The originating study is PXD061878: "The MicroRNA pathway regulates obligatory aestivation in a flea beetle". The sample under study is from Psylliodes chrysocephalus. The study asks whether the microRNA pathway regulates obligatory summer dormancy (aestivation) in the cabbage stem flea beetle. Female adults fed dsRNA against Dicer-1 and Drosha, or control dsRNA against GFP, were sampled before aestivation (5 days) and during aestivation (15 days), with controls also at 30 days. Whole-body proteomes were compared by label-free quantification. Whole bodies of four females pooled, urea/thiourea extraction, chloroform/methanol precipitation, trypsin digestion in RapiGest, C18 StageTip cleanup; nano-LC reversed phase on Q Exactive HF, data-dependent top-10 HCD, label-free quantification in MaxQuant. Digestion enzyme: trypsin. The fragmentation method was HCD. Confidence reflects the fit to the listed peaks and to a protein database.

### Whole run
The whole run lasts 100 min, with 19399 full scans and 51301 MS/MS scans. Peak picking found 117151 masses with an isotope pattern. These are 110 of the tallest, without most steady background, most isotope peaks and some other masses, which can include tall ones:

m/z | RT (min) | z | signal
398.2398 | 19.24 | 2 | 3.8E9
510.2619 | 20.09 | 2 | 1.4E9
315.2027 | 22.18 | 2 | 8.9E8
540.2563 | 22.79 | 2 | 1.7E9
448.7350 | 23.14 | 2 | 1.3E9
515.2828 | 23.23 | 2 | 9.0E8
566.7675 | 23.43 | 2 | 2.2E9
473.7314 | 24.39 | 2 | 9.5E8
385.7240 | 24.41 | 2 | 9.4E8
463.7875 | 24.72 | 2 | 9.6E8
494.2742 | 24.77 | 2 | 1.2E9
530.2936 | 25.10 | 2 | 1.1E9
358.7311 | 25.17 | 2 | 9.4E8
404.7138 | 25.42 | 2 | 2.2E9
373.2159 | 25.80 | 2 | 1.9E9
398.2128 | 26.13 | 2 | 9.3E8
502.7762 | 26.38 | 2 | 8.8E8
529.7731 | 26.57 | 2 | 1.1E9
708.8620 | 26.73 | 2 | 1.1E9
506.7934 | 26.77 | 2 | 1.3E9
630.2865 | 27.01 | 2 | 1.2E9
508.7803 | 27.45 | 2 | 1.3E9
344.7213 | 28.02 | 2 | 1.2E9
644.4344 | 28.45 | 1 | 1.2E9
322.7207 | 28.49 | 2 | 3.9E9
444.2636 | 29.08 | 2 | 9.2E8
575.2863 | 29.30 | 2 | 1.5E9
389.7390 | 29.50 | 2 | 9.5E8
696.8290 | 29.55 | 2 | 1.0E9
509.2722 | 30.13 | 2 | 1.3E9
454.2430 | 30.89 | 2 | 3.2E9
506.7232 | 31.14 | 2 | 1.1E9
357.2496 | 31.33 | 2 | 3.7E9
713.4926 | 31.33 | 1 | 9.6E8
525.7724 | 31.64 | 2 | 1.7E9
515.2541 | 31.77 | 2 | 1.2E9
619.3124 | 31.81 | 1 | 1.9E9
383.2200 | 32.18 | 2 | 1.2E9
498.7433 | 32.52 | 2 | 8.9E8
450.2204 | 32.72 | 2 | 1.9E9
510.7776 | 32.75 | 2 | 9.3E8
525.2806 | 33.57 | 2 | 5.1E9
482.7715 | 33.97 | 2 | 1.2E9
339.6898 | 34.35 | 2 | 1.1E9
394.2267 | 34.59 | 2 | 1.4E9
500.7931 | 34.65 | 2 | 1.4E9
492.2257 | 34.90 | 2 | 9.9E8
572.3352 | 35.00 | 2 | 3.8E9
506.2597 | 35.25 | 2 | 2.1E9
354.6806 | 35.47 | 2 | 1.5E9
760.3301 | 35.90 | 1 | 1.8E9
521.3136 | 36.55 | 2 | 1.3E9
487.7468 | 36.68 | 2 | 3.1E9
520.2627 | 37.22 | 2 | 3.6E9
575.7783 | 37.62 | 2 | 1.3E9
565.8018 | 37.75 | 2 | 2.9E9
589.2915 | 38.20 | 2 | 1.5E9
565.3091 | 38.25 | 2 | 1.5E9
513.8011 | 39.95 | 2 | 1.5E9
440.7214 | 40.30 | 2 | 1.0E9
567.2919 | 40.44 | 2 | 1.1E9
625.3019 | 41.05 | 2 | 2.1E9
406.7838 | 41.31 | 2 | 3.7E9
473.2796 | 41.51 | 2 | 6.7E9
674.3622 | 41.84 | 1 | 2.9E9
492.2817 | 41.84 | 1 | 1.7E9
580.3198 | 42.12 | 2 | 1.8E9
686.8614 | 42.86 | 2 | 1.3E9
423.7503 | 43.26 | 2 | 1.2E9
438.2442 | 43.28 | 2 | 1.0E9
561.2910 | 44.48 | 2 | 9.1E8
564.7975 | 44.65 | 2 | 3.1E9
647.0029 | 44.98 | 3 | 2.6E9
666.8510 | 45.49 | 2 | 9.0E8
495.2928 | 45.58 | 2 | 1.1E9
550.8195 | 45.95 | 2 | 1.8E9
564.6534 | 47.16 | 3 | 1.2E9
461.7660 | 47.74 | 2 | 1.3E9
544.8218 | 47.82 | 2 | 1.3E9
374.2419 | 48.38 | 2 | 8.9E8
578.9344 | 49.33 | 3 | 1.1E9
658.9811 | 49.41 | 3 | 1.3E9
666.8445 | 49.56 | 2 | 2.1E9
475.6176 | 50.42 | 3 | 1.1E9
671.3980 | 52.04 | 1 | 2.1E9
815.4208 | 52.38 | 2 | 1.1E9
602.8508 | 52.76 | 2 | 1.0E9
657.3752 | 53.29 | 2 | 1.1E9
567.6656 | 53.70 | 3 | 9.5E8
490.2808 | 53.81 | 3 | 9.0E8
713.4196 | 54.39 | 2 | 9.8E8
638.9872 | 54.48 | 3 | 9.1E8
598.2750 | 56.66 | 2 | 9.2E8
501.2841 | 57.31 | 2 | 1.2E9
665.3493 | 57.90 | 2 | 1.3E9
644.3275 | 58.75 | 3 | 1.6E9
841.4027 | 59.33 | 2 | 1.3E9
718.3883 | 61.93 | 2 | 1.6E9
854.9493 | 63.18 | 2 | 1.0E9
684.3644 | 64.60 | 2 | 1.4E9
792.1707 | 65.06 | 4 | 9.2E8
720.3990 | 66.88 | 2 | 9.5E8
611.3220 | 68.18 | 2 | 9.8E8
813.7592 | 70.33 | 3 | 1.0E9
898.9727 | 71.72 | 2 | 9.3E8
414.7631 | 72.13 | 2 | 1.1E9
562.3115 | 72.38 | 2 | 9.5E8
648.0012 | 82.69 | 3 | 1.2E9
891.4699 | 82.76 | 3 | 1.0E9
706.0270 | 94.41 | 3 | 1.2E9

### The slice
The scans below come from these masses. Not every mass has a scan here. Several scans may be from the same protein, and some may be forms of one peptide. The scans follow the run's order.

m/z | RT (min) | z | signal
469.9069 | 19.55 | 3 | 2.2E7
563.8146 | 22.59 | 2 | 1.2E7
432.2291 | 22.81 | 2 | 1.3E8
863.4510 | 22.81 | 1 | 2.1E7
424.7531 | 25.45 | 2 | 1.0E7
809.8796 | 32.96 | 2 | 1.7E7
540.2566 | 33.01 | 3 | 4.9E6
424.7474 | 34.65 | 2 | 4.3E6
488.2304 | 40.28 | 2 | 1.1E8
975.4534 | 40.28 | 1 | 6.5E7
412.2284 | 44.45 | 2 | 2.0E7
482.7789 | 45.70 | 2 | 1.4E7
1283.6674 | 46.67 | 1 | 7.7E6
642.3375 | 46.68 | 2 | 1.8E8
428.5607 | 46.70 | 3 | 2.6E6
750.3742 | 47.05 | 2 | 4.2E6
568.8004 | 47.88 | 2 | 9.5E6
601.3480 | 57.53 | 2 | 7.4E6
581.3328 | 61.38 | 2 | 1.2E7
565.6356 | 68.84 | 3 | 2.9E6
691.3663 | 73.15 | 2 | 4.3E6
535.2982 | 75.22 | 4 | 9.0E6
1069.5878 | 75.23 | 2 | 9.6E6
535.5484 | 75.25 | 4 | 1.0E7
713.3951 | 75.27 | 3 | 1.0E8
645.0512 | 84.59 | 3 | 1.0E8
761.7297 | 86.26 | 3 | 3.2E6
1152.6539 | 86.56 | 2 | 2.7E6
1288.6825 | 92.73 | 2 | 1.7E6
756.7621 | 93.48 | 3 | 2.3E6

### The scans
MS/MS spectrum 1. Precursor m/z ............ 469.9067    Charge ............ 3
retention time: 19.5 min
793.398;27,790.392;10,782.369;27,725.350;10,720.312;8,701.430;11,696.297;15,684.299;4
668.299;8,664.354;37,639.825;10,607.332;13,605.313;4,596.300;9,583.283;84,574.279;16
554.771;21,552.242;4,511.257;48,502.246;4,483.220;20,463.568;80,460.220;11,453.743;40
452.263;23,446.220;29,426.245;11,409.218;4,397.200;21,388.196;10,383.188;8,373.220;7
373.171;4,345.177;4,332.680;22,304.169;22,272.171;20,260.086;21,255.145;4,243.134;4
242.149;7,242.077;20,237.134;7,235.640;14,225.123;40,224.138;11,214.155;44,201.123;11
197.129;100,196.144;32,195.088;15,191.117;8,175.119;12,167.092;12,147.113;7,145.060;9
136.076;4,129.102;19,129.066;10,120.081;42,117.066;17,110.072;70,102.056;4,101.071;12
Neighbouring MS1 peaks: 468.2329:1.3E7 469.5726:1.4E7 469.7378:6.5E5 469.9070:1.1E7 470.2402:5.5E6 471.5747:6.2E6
Candidate: unknown

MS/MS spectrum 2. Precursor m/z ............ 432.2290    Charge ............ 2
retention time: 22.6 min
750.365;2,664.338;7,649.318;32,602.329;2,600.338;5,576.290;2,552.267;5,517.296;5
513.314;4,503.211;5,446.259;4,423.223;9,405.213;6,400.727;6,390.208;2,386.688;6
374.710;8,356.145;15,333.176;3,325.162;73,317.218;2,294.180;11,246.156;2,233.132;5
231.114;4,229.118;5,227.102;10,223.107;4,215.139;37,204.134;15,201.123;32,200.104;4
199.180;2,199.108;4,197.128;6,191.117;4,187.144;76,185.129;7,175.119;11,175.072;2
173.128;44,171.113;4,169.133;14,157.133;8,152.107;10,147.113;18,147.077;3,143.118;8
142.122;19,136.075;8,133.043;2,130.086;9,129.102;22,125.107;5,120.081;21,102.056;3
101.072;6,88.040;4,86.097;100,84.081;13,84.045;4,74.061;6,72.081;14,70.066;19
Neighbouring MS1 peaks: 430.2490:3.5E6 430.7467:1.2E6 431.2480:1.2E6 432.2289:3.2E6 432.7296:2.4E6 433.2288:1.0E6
Candidate: LTPEEFK
Certainty: secure
Source protein: Alpha-actinin, sarcomeric (PSYICH_LOCUS5733, A0A9P0CRR4)
Assignments: imm(P) 70.066; imm(T) 74.061; imm(E-H2O) 84.045; imm(K-NH3) 84.081; imm(L/I) 86.097; imm(E) 102.056; imm(F) 120.081; y1-H2O 129.102; y1-NH3 130.086; y1 147.113; int. TP-CO 171.113; a2 187.144; b2-H2O 197.128; int. TP 199.108; b2 215.139; int. PE 227.102; y2 294.180; y5^2 325.162; int. PEE 356.145; y3-H2O 405.213; y3 423.223; int. PEEF 503.211; y4 552.267; y5 649.318; y6 750.365

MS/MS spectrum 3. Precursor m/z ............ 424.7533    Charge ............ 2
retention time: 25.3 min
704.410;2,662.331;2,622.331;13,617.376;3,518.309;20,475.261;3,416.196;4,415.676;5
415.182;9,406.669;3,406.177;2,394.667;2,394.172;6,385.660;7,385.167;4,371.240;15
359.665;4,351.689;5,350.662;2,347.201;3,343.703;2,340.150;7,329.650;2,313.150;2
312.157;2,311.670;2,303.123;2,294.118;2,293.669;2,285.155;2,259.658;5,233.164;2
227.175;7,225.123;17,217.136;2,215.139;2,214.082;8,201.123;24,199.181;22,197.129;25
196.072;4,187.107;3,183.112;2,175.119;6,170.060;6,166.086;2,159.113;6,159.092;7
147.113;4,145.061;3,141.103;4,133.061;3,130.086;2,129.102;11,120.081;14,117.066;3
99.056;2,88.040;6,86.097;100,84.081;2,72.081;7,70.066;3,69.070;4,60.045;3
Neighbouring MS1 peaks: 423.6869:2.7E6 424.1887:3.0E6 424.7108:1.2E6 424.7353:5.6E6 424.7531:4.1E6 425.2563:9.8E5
Candidate: unassigned

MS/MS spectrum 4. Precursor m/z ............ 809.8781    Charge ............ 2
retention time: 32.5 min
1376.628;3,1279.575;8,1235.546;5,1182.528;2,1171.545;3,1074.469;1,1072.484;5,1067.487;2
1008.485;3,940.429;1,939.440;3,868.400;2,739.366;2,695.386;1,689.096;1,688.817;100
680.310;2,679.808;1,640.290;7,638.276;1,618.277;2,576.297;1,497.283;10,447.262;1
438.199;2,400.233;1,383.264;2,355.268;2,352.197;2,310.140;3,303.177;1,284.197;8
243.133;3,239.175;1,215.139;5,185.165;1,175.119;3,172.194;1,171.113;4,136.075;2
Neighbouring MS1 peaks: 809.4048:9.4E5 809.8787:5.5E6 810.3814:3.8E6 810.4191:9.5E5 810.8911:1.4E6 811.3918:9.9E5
Candidate: ELPPDQAEYC(+57.02)IQR
Certainty: secure
Source protein: Alpha-actinin, sarcomeric (PSYICH_LOCUS5733, A0A9P0CRR4)
Assignments: imm(Y) 136.075; y1 175.119; a2 215.139; b2 243.133; y2 303.177; int. PPD 310.140; int. PPDQ 438.199; y4 576.297; int. PPDQAE 638.276; y10^2 640.290; y11-H2O^2 679.808; y11-NH3^2 680.310; y11^2 688.817; y5 739.366; y6 868.400; y7 939.440; y8 1067.487; y9 1182.528; y10 1279.575; y11 1376.628
Another precursor seems to contribute: VALVYGQM(+15.99)NEPPGAR [z=2] - b2 171.113; b3 284.197; b4 383.264; y4 400.233; y5 497.283; y10 1072.484; y11 1235.546

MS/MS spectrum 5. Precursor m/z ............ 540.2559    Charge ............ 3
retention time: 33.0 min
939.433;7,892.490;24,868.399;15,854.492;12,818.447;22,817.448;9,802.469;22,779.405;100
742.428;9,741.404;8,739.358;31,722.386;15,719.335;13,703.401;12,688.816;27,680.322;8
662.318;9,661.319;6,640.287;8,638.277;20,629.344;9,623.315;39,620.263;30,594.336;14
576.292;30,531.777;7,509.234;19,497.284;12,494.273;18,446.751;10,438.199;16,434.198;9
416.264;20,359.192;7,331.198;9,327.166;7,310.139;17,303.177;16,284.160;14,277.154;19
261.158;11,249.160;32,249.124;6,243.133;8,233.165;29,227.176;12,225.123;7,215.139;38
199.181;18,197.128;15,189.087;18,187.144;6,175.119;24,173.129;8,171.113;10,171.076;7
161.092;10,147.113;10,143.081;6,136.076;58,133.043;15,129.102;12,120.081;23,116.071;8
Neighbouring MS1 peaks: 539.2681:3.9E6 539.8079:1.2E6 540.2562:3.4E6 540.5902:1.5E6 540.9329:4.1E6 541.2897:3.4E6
The same neutral mass as scan 4, at another charge. Recurring here: scan 4's y1, y2, y4, y5, y6, y7, y10^2 and y11^2.
Candidate: ELPPDQAEYC(+57.02)IQR
Certainty: secure
Source protein: Alpha-actinin, sarcomeric (PSYICH_LOCUS5733, A0A9P0CRR4)
Assignments: imm(C(cam)) 133.043; imm(Y) 136.076; y1 175.119; a2 215.139; b2-H2O 225.123; b2 243.133; y2 303.177; int. PPD 310.139; y3 416.264; int. PPDQ 438.199; int. PPDQA 509.234; y4 576.292; int. PPDQAE 638.277; y10^2 640.287; b6-H2O 662.318; b6 680.322; y11^2 688.816; y5 739.358; y6 868.399; y7 939.433
Another precursor seems to contribute: KLC(+57.02)LNIC(+57.02)VGESGDR [z=3] - y4 434.198; y6 620.263; b5 629.344; y7 719.335; b6 742.428

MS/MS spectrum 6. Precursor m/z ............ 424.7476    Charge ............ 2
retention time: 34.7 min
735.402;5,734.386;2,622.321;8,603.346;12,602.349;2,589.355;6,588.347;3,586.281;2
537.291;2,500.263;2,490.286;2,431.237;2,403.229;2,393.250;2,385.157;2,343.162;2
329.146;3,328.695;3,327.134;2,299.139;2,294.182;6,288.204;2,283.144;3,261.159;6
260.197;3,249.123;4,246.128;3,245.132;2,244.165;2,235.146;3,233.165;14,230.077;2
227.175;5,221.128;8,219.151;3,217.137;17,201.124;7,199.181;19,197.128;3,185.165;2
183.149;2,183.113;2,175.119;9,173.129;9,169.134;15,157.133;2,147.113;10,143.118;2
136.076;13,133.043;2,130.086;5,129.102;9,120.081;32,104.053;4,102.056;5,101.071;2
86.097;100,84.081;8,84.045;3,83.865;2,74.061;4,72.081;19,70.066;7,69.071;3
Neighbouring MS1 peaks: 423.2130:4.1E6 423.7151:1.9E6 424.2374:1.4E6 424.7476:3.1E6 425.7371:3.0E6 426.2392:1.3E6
Candidate: ILNDVFK
Certainty: probable
Source protein: Very long-chain fatty acid transport protein (PSYICH_LOCUS1452, A0A9P0G527)
Assignments: imm(V) 72.081; imm(K-NH3) 84.081; imm(L/I) 86.097; imm(F) 120.081; y1-H2O 129.102; y1-NH3 130.086; y1 147.113; a2 199.181; b2 227.175; int. ND 230.077; y4-NH3^2 246.128; y2 294.182; int. NDV 329.146; int. LND 343.162; y3 393.250; y5 622.321; y6 735.402

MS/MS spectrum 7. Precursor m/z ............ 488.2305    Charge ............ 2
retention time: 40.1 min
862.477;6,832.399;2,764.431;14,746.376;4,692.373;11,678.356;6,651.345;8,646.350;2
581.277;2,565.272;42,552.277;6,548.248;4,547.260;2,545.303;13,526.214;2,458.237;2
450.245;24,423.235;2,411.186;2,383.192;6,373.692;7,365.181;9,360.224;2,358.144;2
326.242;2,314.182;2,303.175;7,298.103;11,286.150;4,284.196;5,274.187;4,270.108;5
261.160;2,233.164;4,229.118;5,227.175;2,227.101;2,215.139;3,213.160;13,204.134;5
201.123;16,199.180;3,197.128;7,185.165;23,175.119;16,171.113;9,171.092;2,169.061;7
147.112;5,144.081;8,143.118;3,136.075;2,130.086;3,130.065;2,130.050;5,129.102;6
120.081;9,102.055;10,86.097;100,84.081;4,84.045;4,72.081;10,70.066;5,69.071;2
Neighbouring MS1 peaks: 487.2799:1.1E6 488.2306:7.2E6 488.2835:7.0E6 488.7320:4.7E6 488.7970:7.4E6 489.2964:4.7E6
Candidate: (-17.03)-QGEIDFQR
Certainty: secure
Source protein: Alpha-actinin, sarcomeric (PSYICH_LOCUS5733, A0A9P0CRR4)
Assignments: a1 84.045; imm(L/I) 86.097; imm(E) 102.055; imm(F) 120.081; b2 169.061; y1 175.119; int. ID-CO 201.123; int. ID 229.118; a3 270.108; y2-NH3 286.150; b3 298.103; y2 303.175; a4 383.192; b4 411.186; y3 450.245; b5 526.214; y4-H2O 547.260; y4-NH3 548.248; y4 565.272; y5 678.356
Another precursor seems to contribute: VIIVETFR [z=2] - b2 213.160; b3 326.242; y3 423.235; y4 552.277; y5 651.345; y6 764.431

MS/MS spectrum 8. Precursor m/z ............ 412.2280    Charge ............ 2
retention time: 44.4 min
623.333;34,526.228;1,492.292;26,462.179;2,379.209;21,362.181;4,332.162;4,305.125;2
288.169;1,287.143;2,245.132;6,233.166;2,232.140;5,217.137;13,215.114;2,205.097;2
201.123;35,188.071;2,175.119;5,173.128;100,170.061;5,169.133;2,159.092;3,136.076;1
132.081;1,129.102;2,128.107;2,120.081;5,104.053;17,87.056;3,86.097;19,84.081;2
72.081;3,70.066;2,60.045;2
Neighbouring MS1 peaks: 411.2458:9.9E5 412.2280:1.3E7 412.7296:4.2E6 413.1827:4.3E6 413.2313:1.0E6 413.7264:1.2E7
Candidate: SLMLFGR
Certainty: secure
Source protein: Cytochrome c oxidase assembly protein COX20, mitochondrial (PSYICH_LOCUS3662, A0A9P0CMQ0)
Assignments: a1 60.045; imm(L/I) 86.097; imm(M) 104.053; imm(F) 120.081; a2 173.128; y1 175.119; b2 201.123; int. FG 205.097; y2-NH3 215.114; int. LM-CO 217.137; y2 232.140; int. LM 245.132; b3 332.162; y3-NH3 362.181; y3 379.209; y4 492.292; y5 623.333

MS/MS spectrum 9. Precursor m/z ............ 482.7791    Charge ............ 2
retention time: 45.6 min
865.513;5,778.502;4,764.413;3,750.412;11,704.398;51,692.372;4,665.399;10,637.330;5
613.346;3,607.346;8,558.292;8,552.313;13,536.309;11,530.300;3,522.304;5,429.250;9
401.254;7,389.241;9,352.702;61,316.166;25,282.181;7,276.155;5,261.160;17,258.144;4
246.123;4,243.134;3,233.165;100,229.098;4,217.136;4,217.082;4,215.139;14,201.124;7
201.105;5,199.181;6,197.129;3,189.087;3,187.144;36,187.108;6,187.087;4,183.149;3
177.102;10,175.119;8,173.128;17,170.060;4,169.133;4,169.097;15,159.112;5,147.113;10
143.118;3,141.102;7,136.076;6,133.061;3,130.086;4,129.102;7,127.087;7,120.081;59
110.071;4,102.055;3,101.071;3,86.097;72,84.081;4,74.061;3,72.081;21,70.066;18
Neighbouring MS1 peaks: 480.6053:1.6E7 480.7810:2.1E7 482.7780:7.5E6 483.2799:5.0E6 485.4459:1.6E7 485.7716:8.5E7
Candidate: FIPAFIEK
Certainty: secure
Source protein: Dolichol-phosphate mannosyltransferase subunit 1 (PSYICH_LOCUS10998, A0A9P0D6C0)
Assignments: imm(P) 70.066; imm(K-NH3) 84.081; imm(L/I) 86.097; imm(E) 102.055; imm(F) 120.081; y1-H2O 129.102; y1-NH3 130.086; int. PA-CO 141.102; y1 147.113; int. PA 169.097; int. IE-CO 215.139; a2 233.165; int. IE 243.134; y2-H2O 258.144; b2 261.160; y2 276.155; int. IPA 282.181; int. PAF 316.166; y6^2 352.702; y3 389.241; a4 401.254; b4 429.250; y4 536.309; int. PAFIE 558.292; y5 607.346; y6 704.398

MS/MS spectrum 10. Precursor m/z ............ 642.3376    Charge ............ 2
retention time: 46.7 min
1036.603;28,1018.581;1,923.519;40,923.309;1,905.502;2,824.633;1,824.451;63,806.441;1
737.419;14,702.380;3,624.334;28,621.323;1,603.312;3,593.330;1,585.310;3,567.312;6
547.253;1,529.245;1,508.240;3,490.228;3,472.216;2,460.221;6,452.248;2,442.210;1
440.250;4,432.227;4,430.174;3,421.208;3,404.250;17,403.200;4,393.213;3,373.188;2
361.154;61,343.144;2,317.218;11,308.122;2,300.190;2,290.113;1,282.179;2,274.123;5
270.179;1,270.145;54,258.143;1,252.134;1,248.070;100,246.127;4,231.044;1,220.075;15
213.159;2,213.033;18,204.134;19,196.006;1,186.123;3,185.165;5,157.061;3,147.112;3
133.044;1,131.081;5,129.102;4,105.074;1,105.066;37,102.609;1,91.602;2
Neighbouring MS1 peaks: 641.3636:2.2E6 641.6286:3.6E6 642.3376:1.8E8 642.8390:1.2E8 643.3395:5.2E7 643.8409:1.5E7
Candidate: SC(+57.02)LVSLGYSIGK
Certainty: secure
Source protein: Alpha-actinin, sarcomeric (PSYICH_LOCUS5733, A0A9P0CRR4)
Assignments: y1-H2O 129.102; imm(C(cam)) 133.044; y1 147.112; int. LV-CO 185.165; y2-H2O 186.123; y2 204.134; int. LV 213.159; a2 220.075; int. C(+57.02)L-CO 246.127; b2 248.070; int. SLG 258.143; int. C(+57.02)L 274.123; int. GYS-H2O 290.113; y3-NH3 300.190; int. GYS 308.122; y3 317.218; b3-H2O 343.144; b3 361.154; int. C(+57.02)LV 373.188; y4 404.250; int. SLGY 421.208; a4 432.227; b4-H2O 442.210; b4 460.221; b5-H2O 529.245; b5 547.253; y5 567.312; y6 624.334; y7 737.419; y8-H2O 806.441; y8 824.451; y9-H2O 905.502; y9 923.519; y10 1036.603

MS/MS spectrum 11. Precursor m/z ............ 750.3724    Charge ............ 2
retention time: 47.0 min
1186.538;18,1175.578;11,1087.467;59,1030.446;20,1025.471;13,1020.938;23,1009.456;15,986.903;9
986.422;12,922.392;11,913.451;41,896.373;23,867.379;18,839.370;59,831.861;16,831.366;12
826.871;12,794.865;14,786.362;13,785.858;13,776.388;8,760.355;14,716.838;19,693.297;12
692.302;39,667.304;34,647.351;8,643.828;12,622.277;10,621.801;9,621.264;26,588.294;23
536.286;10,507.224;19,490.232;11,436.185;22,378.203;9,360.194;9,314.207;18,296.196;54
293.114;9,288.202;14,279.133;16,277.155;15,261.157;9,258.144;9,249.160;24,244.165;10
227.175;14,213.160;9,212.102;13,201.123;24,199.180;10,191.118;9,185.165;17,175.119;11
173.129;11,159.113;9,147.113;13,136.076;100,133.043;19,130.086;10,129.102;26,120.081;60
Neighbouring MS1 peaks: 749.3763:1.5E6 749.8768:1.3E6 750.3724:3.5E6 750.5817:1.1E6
Candidate: LSLVGYSEDFQNK
Certainty: secure
Source protein: Uncharacterized protein (PSYICH_LOCUS4135, A0A9P0CNB9)
Assignments: imm(F) 120.081; y1-H2O 129.102; y1-NH3 130.086; imm(Y) 136.076; y1 147.113; a2 173.129; b2 201.123; y2 261.157; b3-H2O 296.196; b3 314.207; y4 536.286; y7 867.379; y8 1030.446; y9 1087.467; y10 1186.538

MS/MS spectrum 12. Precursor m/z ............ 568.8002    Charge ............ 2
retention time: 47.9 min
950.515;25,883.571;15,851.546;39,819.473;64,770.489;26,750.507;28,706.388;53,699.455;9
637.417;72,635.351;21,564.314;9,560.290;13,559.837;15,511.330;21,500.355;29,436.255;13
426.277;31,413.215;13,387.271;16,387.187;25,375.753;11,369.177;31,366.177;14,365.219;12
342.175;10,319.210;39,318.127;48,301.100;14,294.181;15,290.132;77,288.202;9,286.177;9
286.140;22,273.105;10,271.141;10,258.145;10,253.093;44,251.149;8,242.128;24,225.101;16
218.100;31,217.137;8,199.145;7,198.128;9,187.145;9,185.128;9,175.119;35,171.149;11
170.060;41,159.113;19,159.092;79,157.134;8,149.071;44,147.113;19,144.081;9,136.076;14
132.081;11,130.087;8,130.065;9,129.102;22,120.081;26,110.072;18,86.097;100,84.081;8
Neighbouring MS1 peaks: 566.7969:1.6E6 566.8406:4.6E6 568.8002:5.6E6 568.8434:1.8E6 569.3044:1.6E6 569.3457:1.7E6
Candidate: WMIAAQAAFK
Certainty: secure
Source protein: long-chain-fatty-acid--CoA ligase (PSYICH_LOCUS5757, A0A9P0GBF2)
Assignments: imm(K-NH3) 84.081; imm(L/I) 86.097; imm(F) 120.081; y1-H2O 129.102; y1-NH3 130.087; y1 147.113; imm(W) 159.092; int. AAQ 271.141; a2 290.132; y2 294.181; b2 318.127; int. AAQA 342.175; y3 365.219; y4 436.255; parent-NH3^2 560.290; y5 564.314; y6 635.351; y7 706.388; y8 819.473; y9 950.515
Another precursor seems to contribute: DGLTIHLVIR [z=2] - y1 175.119; b3 286.140; y2 288.202; b4 387.187; y3 387.271; y4 500.355; y5 637.417; y7 851.546

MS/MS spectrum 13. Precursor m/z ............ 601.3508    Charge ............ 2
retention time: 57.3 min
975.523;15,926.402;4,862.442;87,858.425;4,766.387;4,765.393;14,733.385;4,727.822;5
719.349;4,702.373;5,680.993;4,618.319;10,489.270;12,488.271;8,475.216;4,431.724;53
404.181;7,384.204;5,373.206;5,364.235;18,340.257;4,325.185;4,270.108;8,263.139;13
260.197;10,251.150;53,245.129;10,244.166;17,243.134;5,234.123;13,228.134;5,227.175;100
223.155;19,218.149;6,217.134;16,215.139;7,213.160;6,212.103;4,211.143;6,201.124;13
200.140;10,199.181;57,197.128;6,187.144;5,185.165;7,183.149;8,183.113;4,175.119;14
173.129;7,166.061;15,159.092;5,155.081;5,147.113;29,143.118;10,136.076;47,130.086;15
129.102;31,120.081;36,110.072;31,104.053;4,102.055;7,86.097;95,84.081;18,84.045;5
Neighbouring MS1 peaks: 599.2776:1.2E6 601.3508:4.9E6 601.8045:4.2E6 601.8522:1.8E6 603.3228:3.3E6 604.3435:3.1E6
Candidate: IIIPFESNIR
Certainty: secure
Source protein: Cytochrome c oxidase subunit 2 (cox2, A0A3G1GS59)
Assignments: imm(E-H2O) 84.045; imm(L/I) 86.097; imm(E) 102.055; imm(F) 120.081; y1 175.119; int. IP-CO 183.149; a2 199.181; int. NI-CO 200.140; int. IP 211.143; int. PF-CO 217.134; b2 227.175; int. NI 228.134; int. PF 245.129; b3 340.257; y7^2 431.724; y8^2 488.271; y4 489.270; y5 618.319; y6 765.393; y7 862.442; y8 975.523

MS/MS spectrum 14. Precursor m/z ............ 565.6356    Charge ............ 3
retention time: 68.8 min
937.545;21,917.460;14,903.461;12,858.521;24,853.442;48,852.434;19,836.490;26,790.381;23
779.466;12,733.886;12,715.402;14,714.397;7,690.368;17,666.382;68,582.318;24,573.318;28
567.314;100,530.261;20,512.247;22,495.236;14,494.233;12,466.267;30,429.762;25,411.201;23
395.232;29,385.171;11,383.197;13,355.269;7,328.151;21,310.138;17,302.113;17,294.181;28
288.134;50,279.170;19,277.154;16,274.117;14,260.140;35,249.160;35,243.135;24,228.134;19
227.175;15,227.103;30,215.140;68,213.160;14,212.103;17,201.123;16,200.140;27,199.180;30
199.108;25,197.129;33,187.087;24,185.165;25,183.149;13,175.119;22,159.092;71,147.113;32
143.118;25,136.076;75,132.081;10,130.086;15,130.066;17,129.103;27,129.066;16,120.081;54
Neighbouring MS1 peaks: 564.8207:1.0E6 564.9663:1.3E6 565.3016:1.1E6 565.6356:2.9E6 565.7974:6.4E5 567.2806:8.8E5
Candidate: EIWTPETGLVTATFK as its M+2 isotope
Certainty: secure
Source protein: long-chain-fatty-acid--CoA ligase (PSYICH_LOCUS5757, A0A9P0GBF2)
Assignments: imm(F) 120.081; y1-H2O 129.103; y1-NH3 130.086; y1 147.113; imm(W) 159.092; int. LV-CO 185.165; int. TP 199.108; int. VT 201.123; int. LV 213.160; a2 215.140; int. PE 227.103; b2 243.135; int. WT-CO 260.140; y2-NH3 277.154; int. WT 288.134; y2 294.181; int. TPE-H2O 310.138; int. TPE 328.151; int. PETG 385.171; y3 395.232; b3-H2O 411.201; y4 466.267; b4-H2O 512.247; b4 530.261; y5 567.314; y11-H2O^2 573.318; y11^2 582.318; y6 666.382; y7 779.466; y8 836.490; y9 937.545

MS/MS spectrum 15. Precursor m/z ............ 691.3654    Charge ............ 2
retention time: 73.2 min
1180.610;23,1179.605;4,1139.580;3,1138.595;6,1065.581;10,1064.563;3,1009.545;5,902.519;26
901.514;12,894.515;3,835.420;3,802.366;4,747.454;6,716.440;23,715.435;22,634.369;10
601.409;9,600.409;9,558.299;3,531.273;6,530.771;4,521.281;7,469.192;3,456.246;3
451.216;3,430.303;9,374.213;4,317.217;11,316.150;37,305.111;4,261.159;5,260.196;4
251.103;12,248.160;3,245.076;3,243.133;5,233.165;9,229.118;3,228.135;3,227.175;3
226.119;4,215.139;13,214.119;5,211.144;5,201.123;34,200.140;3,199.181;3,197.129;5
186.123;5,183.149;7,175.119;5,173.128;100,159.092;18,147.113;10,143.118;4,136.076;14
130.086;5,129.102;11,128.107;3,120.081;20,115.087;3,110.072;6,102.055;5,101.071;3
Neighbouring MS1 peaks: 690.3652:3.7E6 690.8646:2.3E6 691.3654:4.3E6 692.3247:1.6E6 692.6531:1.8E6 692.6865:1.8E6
Candidate: EIEDFILFAQR as its M+1 isotope
Certainty: probable
Source protein: Sortilin-related receptor (PSYICH_LOCUS3696, A0A9P0CM53)
Assignments: imm(Q) 101.071; a1 102.055; imm(F) 120.081; y1 175.119; a2 215.139; b2 243.133; y3 374.213; b4-H2O 469.192; y4 521.281; y5 634.369; y6 747.454; y7 894.515; y8 1009.545; y9 1138.595

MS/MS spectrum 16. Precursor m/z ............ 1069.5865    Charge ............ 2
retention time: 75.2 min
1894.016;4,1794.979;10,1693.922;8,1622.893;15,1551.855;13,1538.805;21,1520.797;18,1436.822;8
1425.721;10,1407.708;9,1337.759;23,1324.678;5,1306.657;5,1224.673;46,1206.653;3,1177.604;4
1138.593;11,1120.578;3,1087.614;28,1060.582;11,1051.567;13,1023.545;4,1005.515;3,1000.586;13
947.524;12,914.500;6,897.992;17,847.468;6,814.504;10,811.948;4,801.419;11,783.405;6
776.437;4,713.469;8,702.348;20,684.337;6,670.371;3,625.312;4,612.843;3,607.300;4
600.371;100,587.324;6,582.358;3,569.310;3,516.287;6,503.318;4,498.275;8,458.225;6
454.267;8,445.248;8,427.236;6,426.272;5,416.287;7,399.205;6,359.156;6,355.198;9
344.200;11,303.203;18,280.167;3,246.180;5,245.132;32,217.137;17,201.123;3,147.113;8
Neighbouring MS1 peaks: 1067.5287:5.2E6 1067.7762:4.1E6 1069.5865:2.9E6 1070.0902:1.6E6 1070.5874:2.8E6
Candidate: MLVTAADVIHSWTIPSLGVK
Certainty: secure
Source protein: Cytochrome c oxidase subunit 2 (cox2, A0A3G1GS59)
Assignments: y1 147.113; int. VT 201.123; a2 217.137; b2 245.132; y2 246.180; y3 303.203; b3 344.200; int. PSLG 355.198; int. TAAD 359.156; y4 416.287; b4-H2O 427.236; b4 445.248; int. PSLGV 454.267; b5-H2O 498.275; y5 503.318; b5 516.287; b6-H2O 569.310; y6-H2O 582.358; b6 587.324; y6 600.371; y11^2 612.843; b7-H2O 684.337; b7 702.348; y14^2 776.437; b8-H2O 783.405; b8 801.419; y15^2 811.948; y8 814.504; y16^2 847.468; y17^2 897.992; b9 914.500; y18^2 947.524; y9 1000.586; b10 1051.567; parent-H2O^2 1060.582; y10 1087.614; b11-H2O 1120.578; b11 1138.593; y11-H2O 1206.653; y11 1224.673; b12-H2O 1306.657; b12 1324.678; y12 1337.759; b13-H2O 1407.708; b13 1425.721; y13 1436.822; b14-H2O 1520.797; b14 1538.805; y14 1551.855; y15 1622.893; y16 1693.922; y17 1794.979

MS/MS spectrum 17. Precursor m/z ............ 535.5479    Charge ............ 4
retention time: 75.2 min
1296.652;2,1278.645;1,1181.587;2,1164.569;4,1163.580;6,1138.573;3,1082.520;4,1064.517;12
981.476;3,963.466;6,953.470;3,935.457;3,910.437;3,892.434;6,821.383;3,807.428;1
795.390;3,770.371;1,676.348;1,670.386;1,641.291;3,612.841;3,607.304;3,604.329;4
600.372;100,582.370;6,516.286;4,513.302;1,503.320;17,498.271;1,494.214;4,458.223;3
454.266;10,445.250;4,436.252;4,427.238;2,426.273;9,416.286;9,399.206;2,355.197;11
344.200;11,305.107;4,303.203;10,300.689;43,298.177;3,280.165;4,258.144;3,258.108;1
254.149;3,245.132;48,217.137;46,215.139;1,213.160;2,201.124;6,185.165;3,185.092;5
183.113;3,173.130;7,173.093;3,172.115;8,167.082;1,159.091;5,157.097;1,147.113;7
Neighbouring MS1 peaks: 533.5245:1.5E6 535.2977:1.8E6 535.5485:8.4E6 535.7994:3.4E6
Candidate: MLVTAADVIHSWTIPSLGVK as its M+1 isotope
Certainty: secure
Source protein: Cytochrome c oxidase subunit 2 (cox2, A0A3G1GS59)
Assignments: y1 147.113; int. GV 157.097; imm(W) 159.091; int. PS-H2O 167.082; int. TA 173.093; int. VT-CO 173.130; int. VT-H2O 183.113; int. PS 185.092; int. LV-CO 185.165; int. VT 201.124; int. LV 213.160; int. TI 215.139; a2 217.137; b2 245.132; int. AAD 258.108; int. SLG 258.144; int. IPS-H2O 280.165; int. IPS 298.177; y6^2 300.689; y3 303.203; b3 344.200; int. PSLG 355.197; y4 416.286; b4-H2O 427.238; b4 445.250; int. PSLGV 454.266; b5-H2O 498.271; y5 503.320; b5 516.286; y6 600.372; y11-NH3^2 604.329; y11^2 612.841

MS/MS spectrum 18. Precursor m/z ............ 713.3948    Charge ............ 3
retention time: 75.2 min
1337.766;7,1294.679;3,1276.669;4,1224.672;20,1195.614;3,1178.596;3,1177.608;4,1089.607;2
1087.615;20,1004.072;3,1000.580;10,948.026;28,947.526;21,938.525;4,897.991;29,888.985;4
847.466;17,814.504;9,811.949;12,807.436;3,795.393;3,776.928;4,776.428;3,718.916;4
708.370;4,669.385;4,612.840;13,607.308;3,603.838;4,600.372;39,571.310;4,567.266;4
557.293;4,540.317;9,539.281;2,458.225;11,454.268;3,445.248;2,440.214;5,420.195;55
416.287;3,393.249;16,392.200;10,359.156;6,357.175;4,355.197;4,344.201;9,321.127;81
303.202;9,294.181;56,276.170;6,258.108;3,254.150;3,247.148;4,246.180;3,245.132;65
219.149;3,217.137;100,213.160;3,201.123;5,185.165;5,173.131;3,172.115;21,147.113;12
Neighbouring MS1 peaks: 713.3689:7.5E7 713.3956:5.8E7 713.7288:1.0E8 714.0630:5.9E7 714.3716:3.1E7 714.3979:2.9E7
Same neutral mass as scan 16, at another charge and at about the same time. The peaks in common include scan 16's y11, y11^2, y12, y14^2, y15^2, y16^2, y17^2 and y18^2.
Candidate: MLVTAADVIHSWTIPSLGVK
Certainty: secure
Source protein: Cytochrome c oxidase subunit 2 (cox2, A0A3G1GS59)
Assignments: y1 147.113; int. LV-CO 185.165; int. VT 201.123; int. LV 213.160; a2 217.137; b2 245.132; y2 246.180; int. AAD 258.108; y3 303.202; b3 344.201; int. PSLG 355.197; int. AADV 357.175; int. TAAD 359.156; y4 416.287; b4 445.248; int. PSLGV 454.268; y6 600.372; y11-H2O^2 603.838; y11^2 612.840; y12^2 669.385; y13^2 718.916; y14^2 776.428; y14^2 isotope 776.928; y15^2 811.949; y8 814.504; y16^2 847.466; y17-H2O^2 888.985; y17^2 897.991; y18-H2O^2 938.525; y18^2 947.526; y18^2 isotope 948.026; y9 1000.580; y19^2 1004.072; y10 1087.615; y11 1224.672; y12 1337.766

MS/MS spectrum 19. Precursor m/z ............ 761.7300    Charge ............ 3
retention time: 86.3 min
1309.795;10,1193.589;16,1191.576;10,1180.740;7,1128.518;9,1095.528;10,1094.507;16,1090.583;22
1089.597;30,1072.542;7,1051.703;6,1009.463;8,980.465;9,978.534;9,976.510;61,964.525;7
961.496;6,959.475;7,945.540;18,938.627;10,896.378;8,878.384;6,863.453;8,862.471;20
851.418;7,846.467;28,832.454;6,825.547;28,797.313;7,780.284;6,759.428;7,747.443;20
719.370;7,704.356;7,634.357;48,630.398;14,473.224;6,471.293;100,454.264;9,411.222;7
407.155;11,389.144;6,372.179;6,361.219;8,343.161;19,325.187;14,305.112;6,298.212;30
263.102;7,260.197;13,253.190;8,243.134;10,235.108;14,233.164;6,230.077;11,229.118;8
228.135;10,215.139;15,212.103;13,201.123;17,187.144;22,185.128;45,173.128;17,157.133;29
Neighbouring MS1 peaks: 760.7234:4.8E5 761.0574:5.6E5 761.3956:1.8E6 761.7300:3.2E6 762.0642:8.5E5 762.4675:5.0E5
Candidate: ALIFGSDFQN(+0.98)VINDIYPNLK as its M+1 isotope
Certainty: uncertain
Lower-ranked matches: ALIFGSDFQ(+0.98)NVINDIYPNLK as its M+1 isotope [outside chance]
Source protein: Very long-chain fatty acid transport protein (PSYICH_LOCUS1452, A0A9P0G527)
Assignments for the leading candidate: a2 157.133; b2 185.128; int. DI-CO 201.123; int. PN 212.103; int. IN 228.135; int. DI 229.118; int. ND 230.077; int. DF-CO 235.108; y2 260.197; int. DF 263.102; b3 298.212; int. PNL 325.187; int. QN(+0.98)V 343.161; int. FGSD 407.155; y4-NH3 454.264; y4 471.293; y5 634.357; b7 704.356; y6 747.443; y7 862.471; y8-NH3 959.475; y8 976.510; y9 1089.597; b10 1094.507; b11 1193.589

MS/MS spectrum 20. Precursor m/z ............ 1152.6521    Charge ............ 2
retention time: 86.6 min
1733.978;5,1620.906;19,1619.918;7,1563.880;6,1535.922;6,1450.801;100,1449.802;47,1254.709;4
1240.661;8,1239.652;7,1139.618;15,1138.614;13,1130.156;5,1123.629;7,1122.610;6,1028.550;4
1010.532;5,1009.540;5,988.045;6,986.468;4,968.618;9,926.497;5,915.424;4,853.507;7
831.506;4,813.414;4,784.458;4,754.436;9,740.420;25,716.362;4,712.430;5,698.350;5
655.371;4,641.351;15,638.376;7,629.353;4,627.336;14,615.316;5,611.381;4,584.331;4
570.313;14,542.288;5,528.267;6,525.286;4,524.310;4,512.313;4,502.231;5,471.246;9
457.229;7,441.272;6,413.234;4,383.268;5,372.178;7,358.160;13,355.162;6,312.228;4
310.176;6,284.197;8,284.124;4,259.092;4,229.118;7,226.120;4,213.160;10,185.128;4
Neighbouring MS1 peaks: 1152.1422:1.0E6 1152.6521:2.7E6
Candidate: IVVEELGLPITPQEFLTIYK as its M+2 isotope
Certainty: favoured
Lower-ranked matches: IVVEELGLPITPQ(+0.98)EFLTIYK as its M+1 isotope [outside chance]
Source protein: pseudouridine 5'-phosphatase (PSYICH_LOCUS13887, A0A9P0D6K5)
Assignments for the leading candidate: b2 213.160; int. LGL 284.197; y2 310.176; b3 312.228; int. PQE 355.162; int. VEE 358.160; int. EEL 372.178; b4 441.272; int. VVEE 457.229; int. VEEL 471.246; int. PQEF 502.231; y4 524.310; b5 570.313; int. PQEFL 615.316; int. PQEFLT 716.362; b7 740.420; y6 784.458; b8 853.507; y9 1138.614; y9 isotope 1139.618; y10 1239.652; y10 isotope 1240.661; y12 1449.802; y12 isotope 1450.801; y14 1619.918

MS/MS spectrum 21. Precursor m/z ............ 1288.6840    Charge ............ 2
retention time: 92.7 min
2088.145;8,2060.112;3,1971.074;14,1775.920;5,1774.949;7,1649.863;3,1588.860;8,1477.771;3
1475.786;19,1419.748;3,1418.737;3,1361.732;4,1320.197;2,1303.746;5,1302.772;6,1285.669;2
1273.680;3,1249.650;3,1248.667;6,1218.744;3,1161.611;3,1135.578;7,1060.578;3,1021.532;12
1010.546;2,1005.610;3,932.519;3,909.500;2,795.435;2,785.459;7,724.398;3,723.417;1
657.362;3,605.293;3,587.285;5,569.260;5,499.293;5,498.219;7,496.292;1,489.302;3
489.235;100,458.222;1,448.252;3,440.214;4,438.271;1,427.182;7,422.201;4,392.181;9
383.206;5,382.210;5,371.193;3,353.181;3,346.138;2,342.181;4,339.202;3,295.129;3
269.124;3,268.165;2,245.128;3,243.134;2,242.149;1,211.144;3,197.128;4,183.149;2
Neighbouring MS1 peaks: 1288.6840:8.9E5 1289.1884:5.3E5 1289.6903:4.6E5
Candidate: NATLVLDSLTQFKPELFGLPPFE
Certainty: probable
Source protein: pseudouridine 5'-phosphatase (PSYICH_LOCUS13887, A0A9P0D6K5)
Assignments: int. GLP 268.165; b3-H2O 269.124; y2 295.129; int. PPF 342.181; b4-H2O 382.210; y3 392.181; y4 489.235; b5 499.293; int. PELFGL 657.362; b9-H2O 909.500; b10-H2O 1010.546; y11 1273.680; b12-H2O 1285.669; y14 1649.863; b19 2088.145

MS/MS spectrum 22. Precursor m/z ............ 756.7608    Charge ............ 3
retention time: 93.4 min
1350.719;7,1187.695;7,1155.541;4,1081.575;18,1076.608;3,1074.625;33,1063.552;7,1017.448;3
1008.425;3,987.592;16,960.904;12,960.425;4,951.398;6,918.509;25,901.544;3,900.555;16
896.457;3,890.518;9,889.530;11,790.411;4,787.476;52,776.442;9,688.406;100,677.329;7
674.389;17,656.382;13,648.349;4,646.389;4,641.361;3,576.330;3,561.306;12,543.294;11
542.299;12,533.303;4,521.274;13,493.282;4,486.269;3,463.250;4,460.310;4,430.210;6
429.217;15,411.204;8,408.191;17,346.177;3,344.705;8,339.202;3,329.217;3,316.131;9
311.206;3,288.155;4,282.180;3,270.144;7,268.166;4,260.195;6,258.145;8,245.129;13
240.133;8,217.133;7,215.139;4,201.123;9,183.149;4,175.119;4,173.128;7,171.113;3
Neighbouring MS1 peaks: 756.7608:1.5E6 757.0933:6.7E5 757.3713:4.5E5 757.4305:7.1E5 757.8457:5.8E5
Candidate: IGSVGFIPFYLSSIVPMSLIK
Certainty: secure
Source protein: Very long-chain fatty acid transport protein (PSYICH_LOCUS1452, A0A9P0G527)
Assignments: b2 171.113; int. LS-CO 173.128; int. LS 201.123; int. PF-CO 217.133; b3-H2O 240.133; int. PF 245.129; b3 258.145; y2 260.195; int. LSS-H2O 270.144; int. LSS 288.155; int. PMS 316.131; b4-H2O 339.202; y6^2 344.705; int. PFY 408.191; int. PMSL 429.217; y4 460.310; int. IPFY 521.274; int. PMSLI 542.299; b6-H2O 543.294; b6 561.306; a7 646.389; b7-H2O 656.382; b7 674.389; y6 688.406; y7 787.476; a9 890.518; y8 900.555; b9 918.509; y9 987.592; b10-H2O 1063.552; y10 1074.625; b10 1081.575; y11 1187.695; b13-H2O 1350.719

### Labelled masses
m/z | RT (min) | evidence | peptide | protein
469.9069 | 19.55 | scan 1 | unknown | -
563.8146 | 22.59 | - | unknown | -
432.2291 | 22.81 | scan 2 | LTPEEFK | Alpha-actinin, sarcomeric (A0A9P0CRR4)
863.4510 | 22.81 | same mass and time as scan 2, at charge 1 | LTPEEFK | Alpha-actinin, sarcomeric (A0A9P0CRR4)
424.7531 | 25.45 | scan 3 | unknown | -
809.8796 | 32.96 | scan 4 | ELPPDQAEYC(+57.02)IQR | Alpha-actinin, sarcomeric (A0A9P0CRR4)
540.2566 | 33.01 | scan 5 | ELPPDQAEYC(+57.02)IQR | Alpha-actinin, sarcomeric (A0A9P0CRR4)
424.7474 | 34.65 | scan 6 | ILNDVFK | Very long-chain fatty acid transport protein (A0A9P0G527)
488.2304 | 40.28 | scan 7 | (-17.03)-QGEIDFQR | Alpha-actinin, sarcomeric (A0A9P0CRR4)
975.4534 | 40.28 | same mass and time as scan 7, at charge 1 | (-17.03)-QGEIDFQR | Alpha-actinin, sarcomeric (A0A9P0CRR4)
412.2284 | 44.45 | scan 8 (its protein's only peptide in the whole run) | SLMLFGR | Cytochrome c oxidase assembly protein COX20, mitochondrial (A0A9P0CMQ0) (rests on one peptide)
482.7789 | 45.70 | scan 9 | FIPAFIEK | Dolichol-phosphate mannosyltransferase subunit 1 (A0A9P0D6C0)
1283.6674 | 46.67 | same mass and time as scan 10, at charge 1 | SC(+57.02)LVSLGYSIGK | Alpha-actinin, sarcomeric (A0A9P0CRR4)
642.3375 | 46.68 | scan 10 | SC(+57.02)LVSLGYSIGK | Alpha-actinin, sarcomeric (A0A9P0CRR4)
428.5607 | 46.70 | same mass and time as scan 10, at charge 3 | SC(+57.02)LVSLGYSIGK | Alpha-actinin, sarcomeric (A0A9P0CRR4)
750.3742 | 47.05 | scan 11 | LSLVGYSEDFQNK | Uncharacterized protein (A0A9P0CNB9)
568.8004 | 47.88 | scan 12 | WMIAAQAAFK | long-chain-fatty-acid--CoA ligase (A0A9P0GBF2)
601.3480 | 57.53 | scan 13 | IIIPFESNIR | cox2
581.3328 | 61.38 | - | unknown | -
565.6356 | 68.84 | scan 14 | EIWTPETGLVTATFK as its M+2 isotope | long-chain-fatty-acid--CoA ligase (A0A9P0GBF2)
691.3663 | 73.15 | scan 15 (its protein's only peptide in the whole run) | EIEDFILFAQR as its M+1 isotope | Sortilin-related receptor (A0A9P0CM53) (rests on one peptide)
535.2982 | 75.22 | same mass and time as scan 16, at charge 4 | MLVTAADVIHSWTIPSLGVK | cox2
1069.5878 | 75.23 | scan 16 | MLVTAADVIHSWTIPSLGVK | cox2
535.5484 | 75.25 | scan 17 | MLVTAADVIHSWTIPSLGVK as its M+1 isotope | cox2
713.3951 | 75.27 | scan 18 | MLVTAADVIHSWTIPSLGVK | cox2
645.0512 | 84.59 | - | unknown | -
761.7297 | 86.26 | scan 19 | ALIFGSDFQN(+0.98)VINDIYPNLK as its M+1 isotope (uncertain) | Very long-chain fatty acid transport protein (A0A9P0G527)
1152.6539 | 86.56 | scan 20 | IVVEELGLPITPQEFLTIYK as its M+2 isotope (uncertain) | pseudouridine 5'-phosphatase (A0A9P0D6K5)
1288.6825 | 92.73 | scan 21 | NATLVLDSLTQFKPELFGLPPFE | pseudouridine 5'-phosphatase (A0A9P0D6K5)
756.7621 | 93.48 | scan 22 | IGSVGFIPFYLSSIVPMSLIK | Very long-chain fatty acid transport protein (A0A9P0G527)

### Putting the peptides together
- Scans 2, 4, 5, 7 and 10: 4 peptides of Alpha-actinin, sarcomeric (PSYICH_LOCUS5733, A0A9P0CRR4). These scans cover residues 813-831, 834-841 and 898-910 of its 939 residues.
- Scans 6, 19 and 22: 3 peptides of Very long-chain fatty acid transport protein (PSYICH_LOCUS1452, A0A9P0G527). These scans cover residues 167-186, 395-415 and 468-474 of its 637 residues.
- Scans 12 and 14: 2 peptides of long-chain-fatty-acid--CoA ligase (PSYICH_LOCUS5757, A0A9P0GBF2). These scans cover residues 170-179 and 738-752 of its 771 residues.
- Scans 13, 16, 17 and 18: 2 peptides of Cytochrome c oxidase subunit 2 (cox2, A0A3G1GS59). These scans cover residues 135-164 of its 222 residues.
- Scans 20 and 21: 2 peptides of pseudouridine 5'-phosphatase (PSYICH_LOCUS13887, A0A9P0D6K5). These scans cover residues 58-77 and 205-227 of its 227 residues.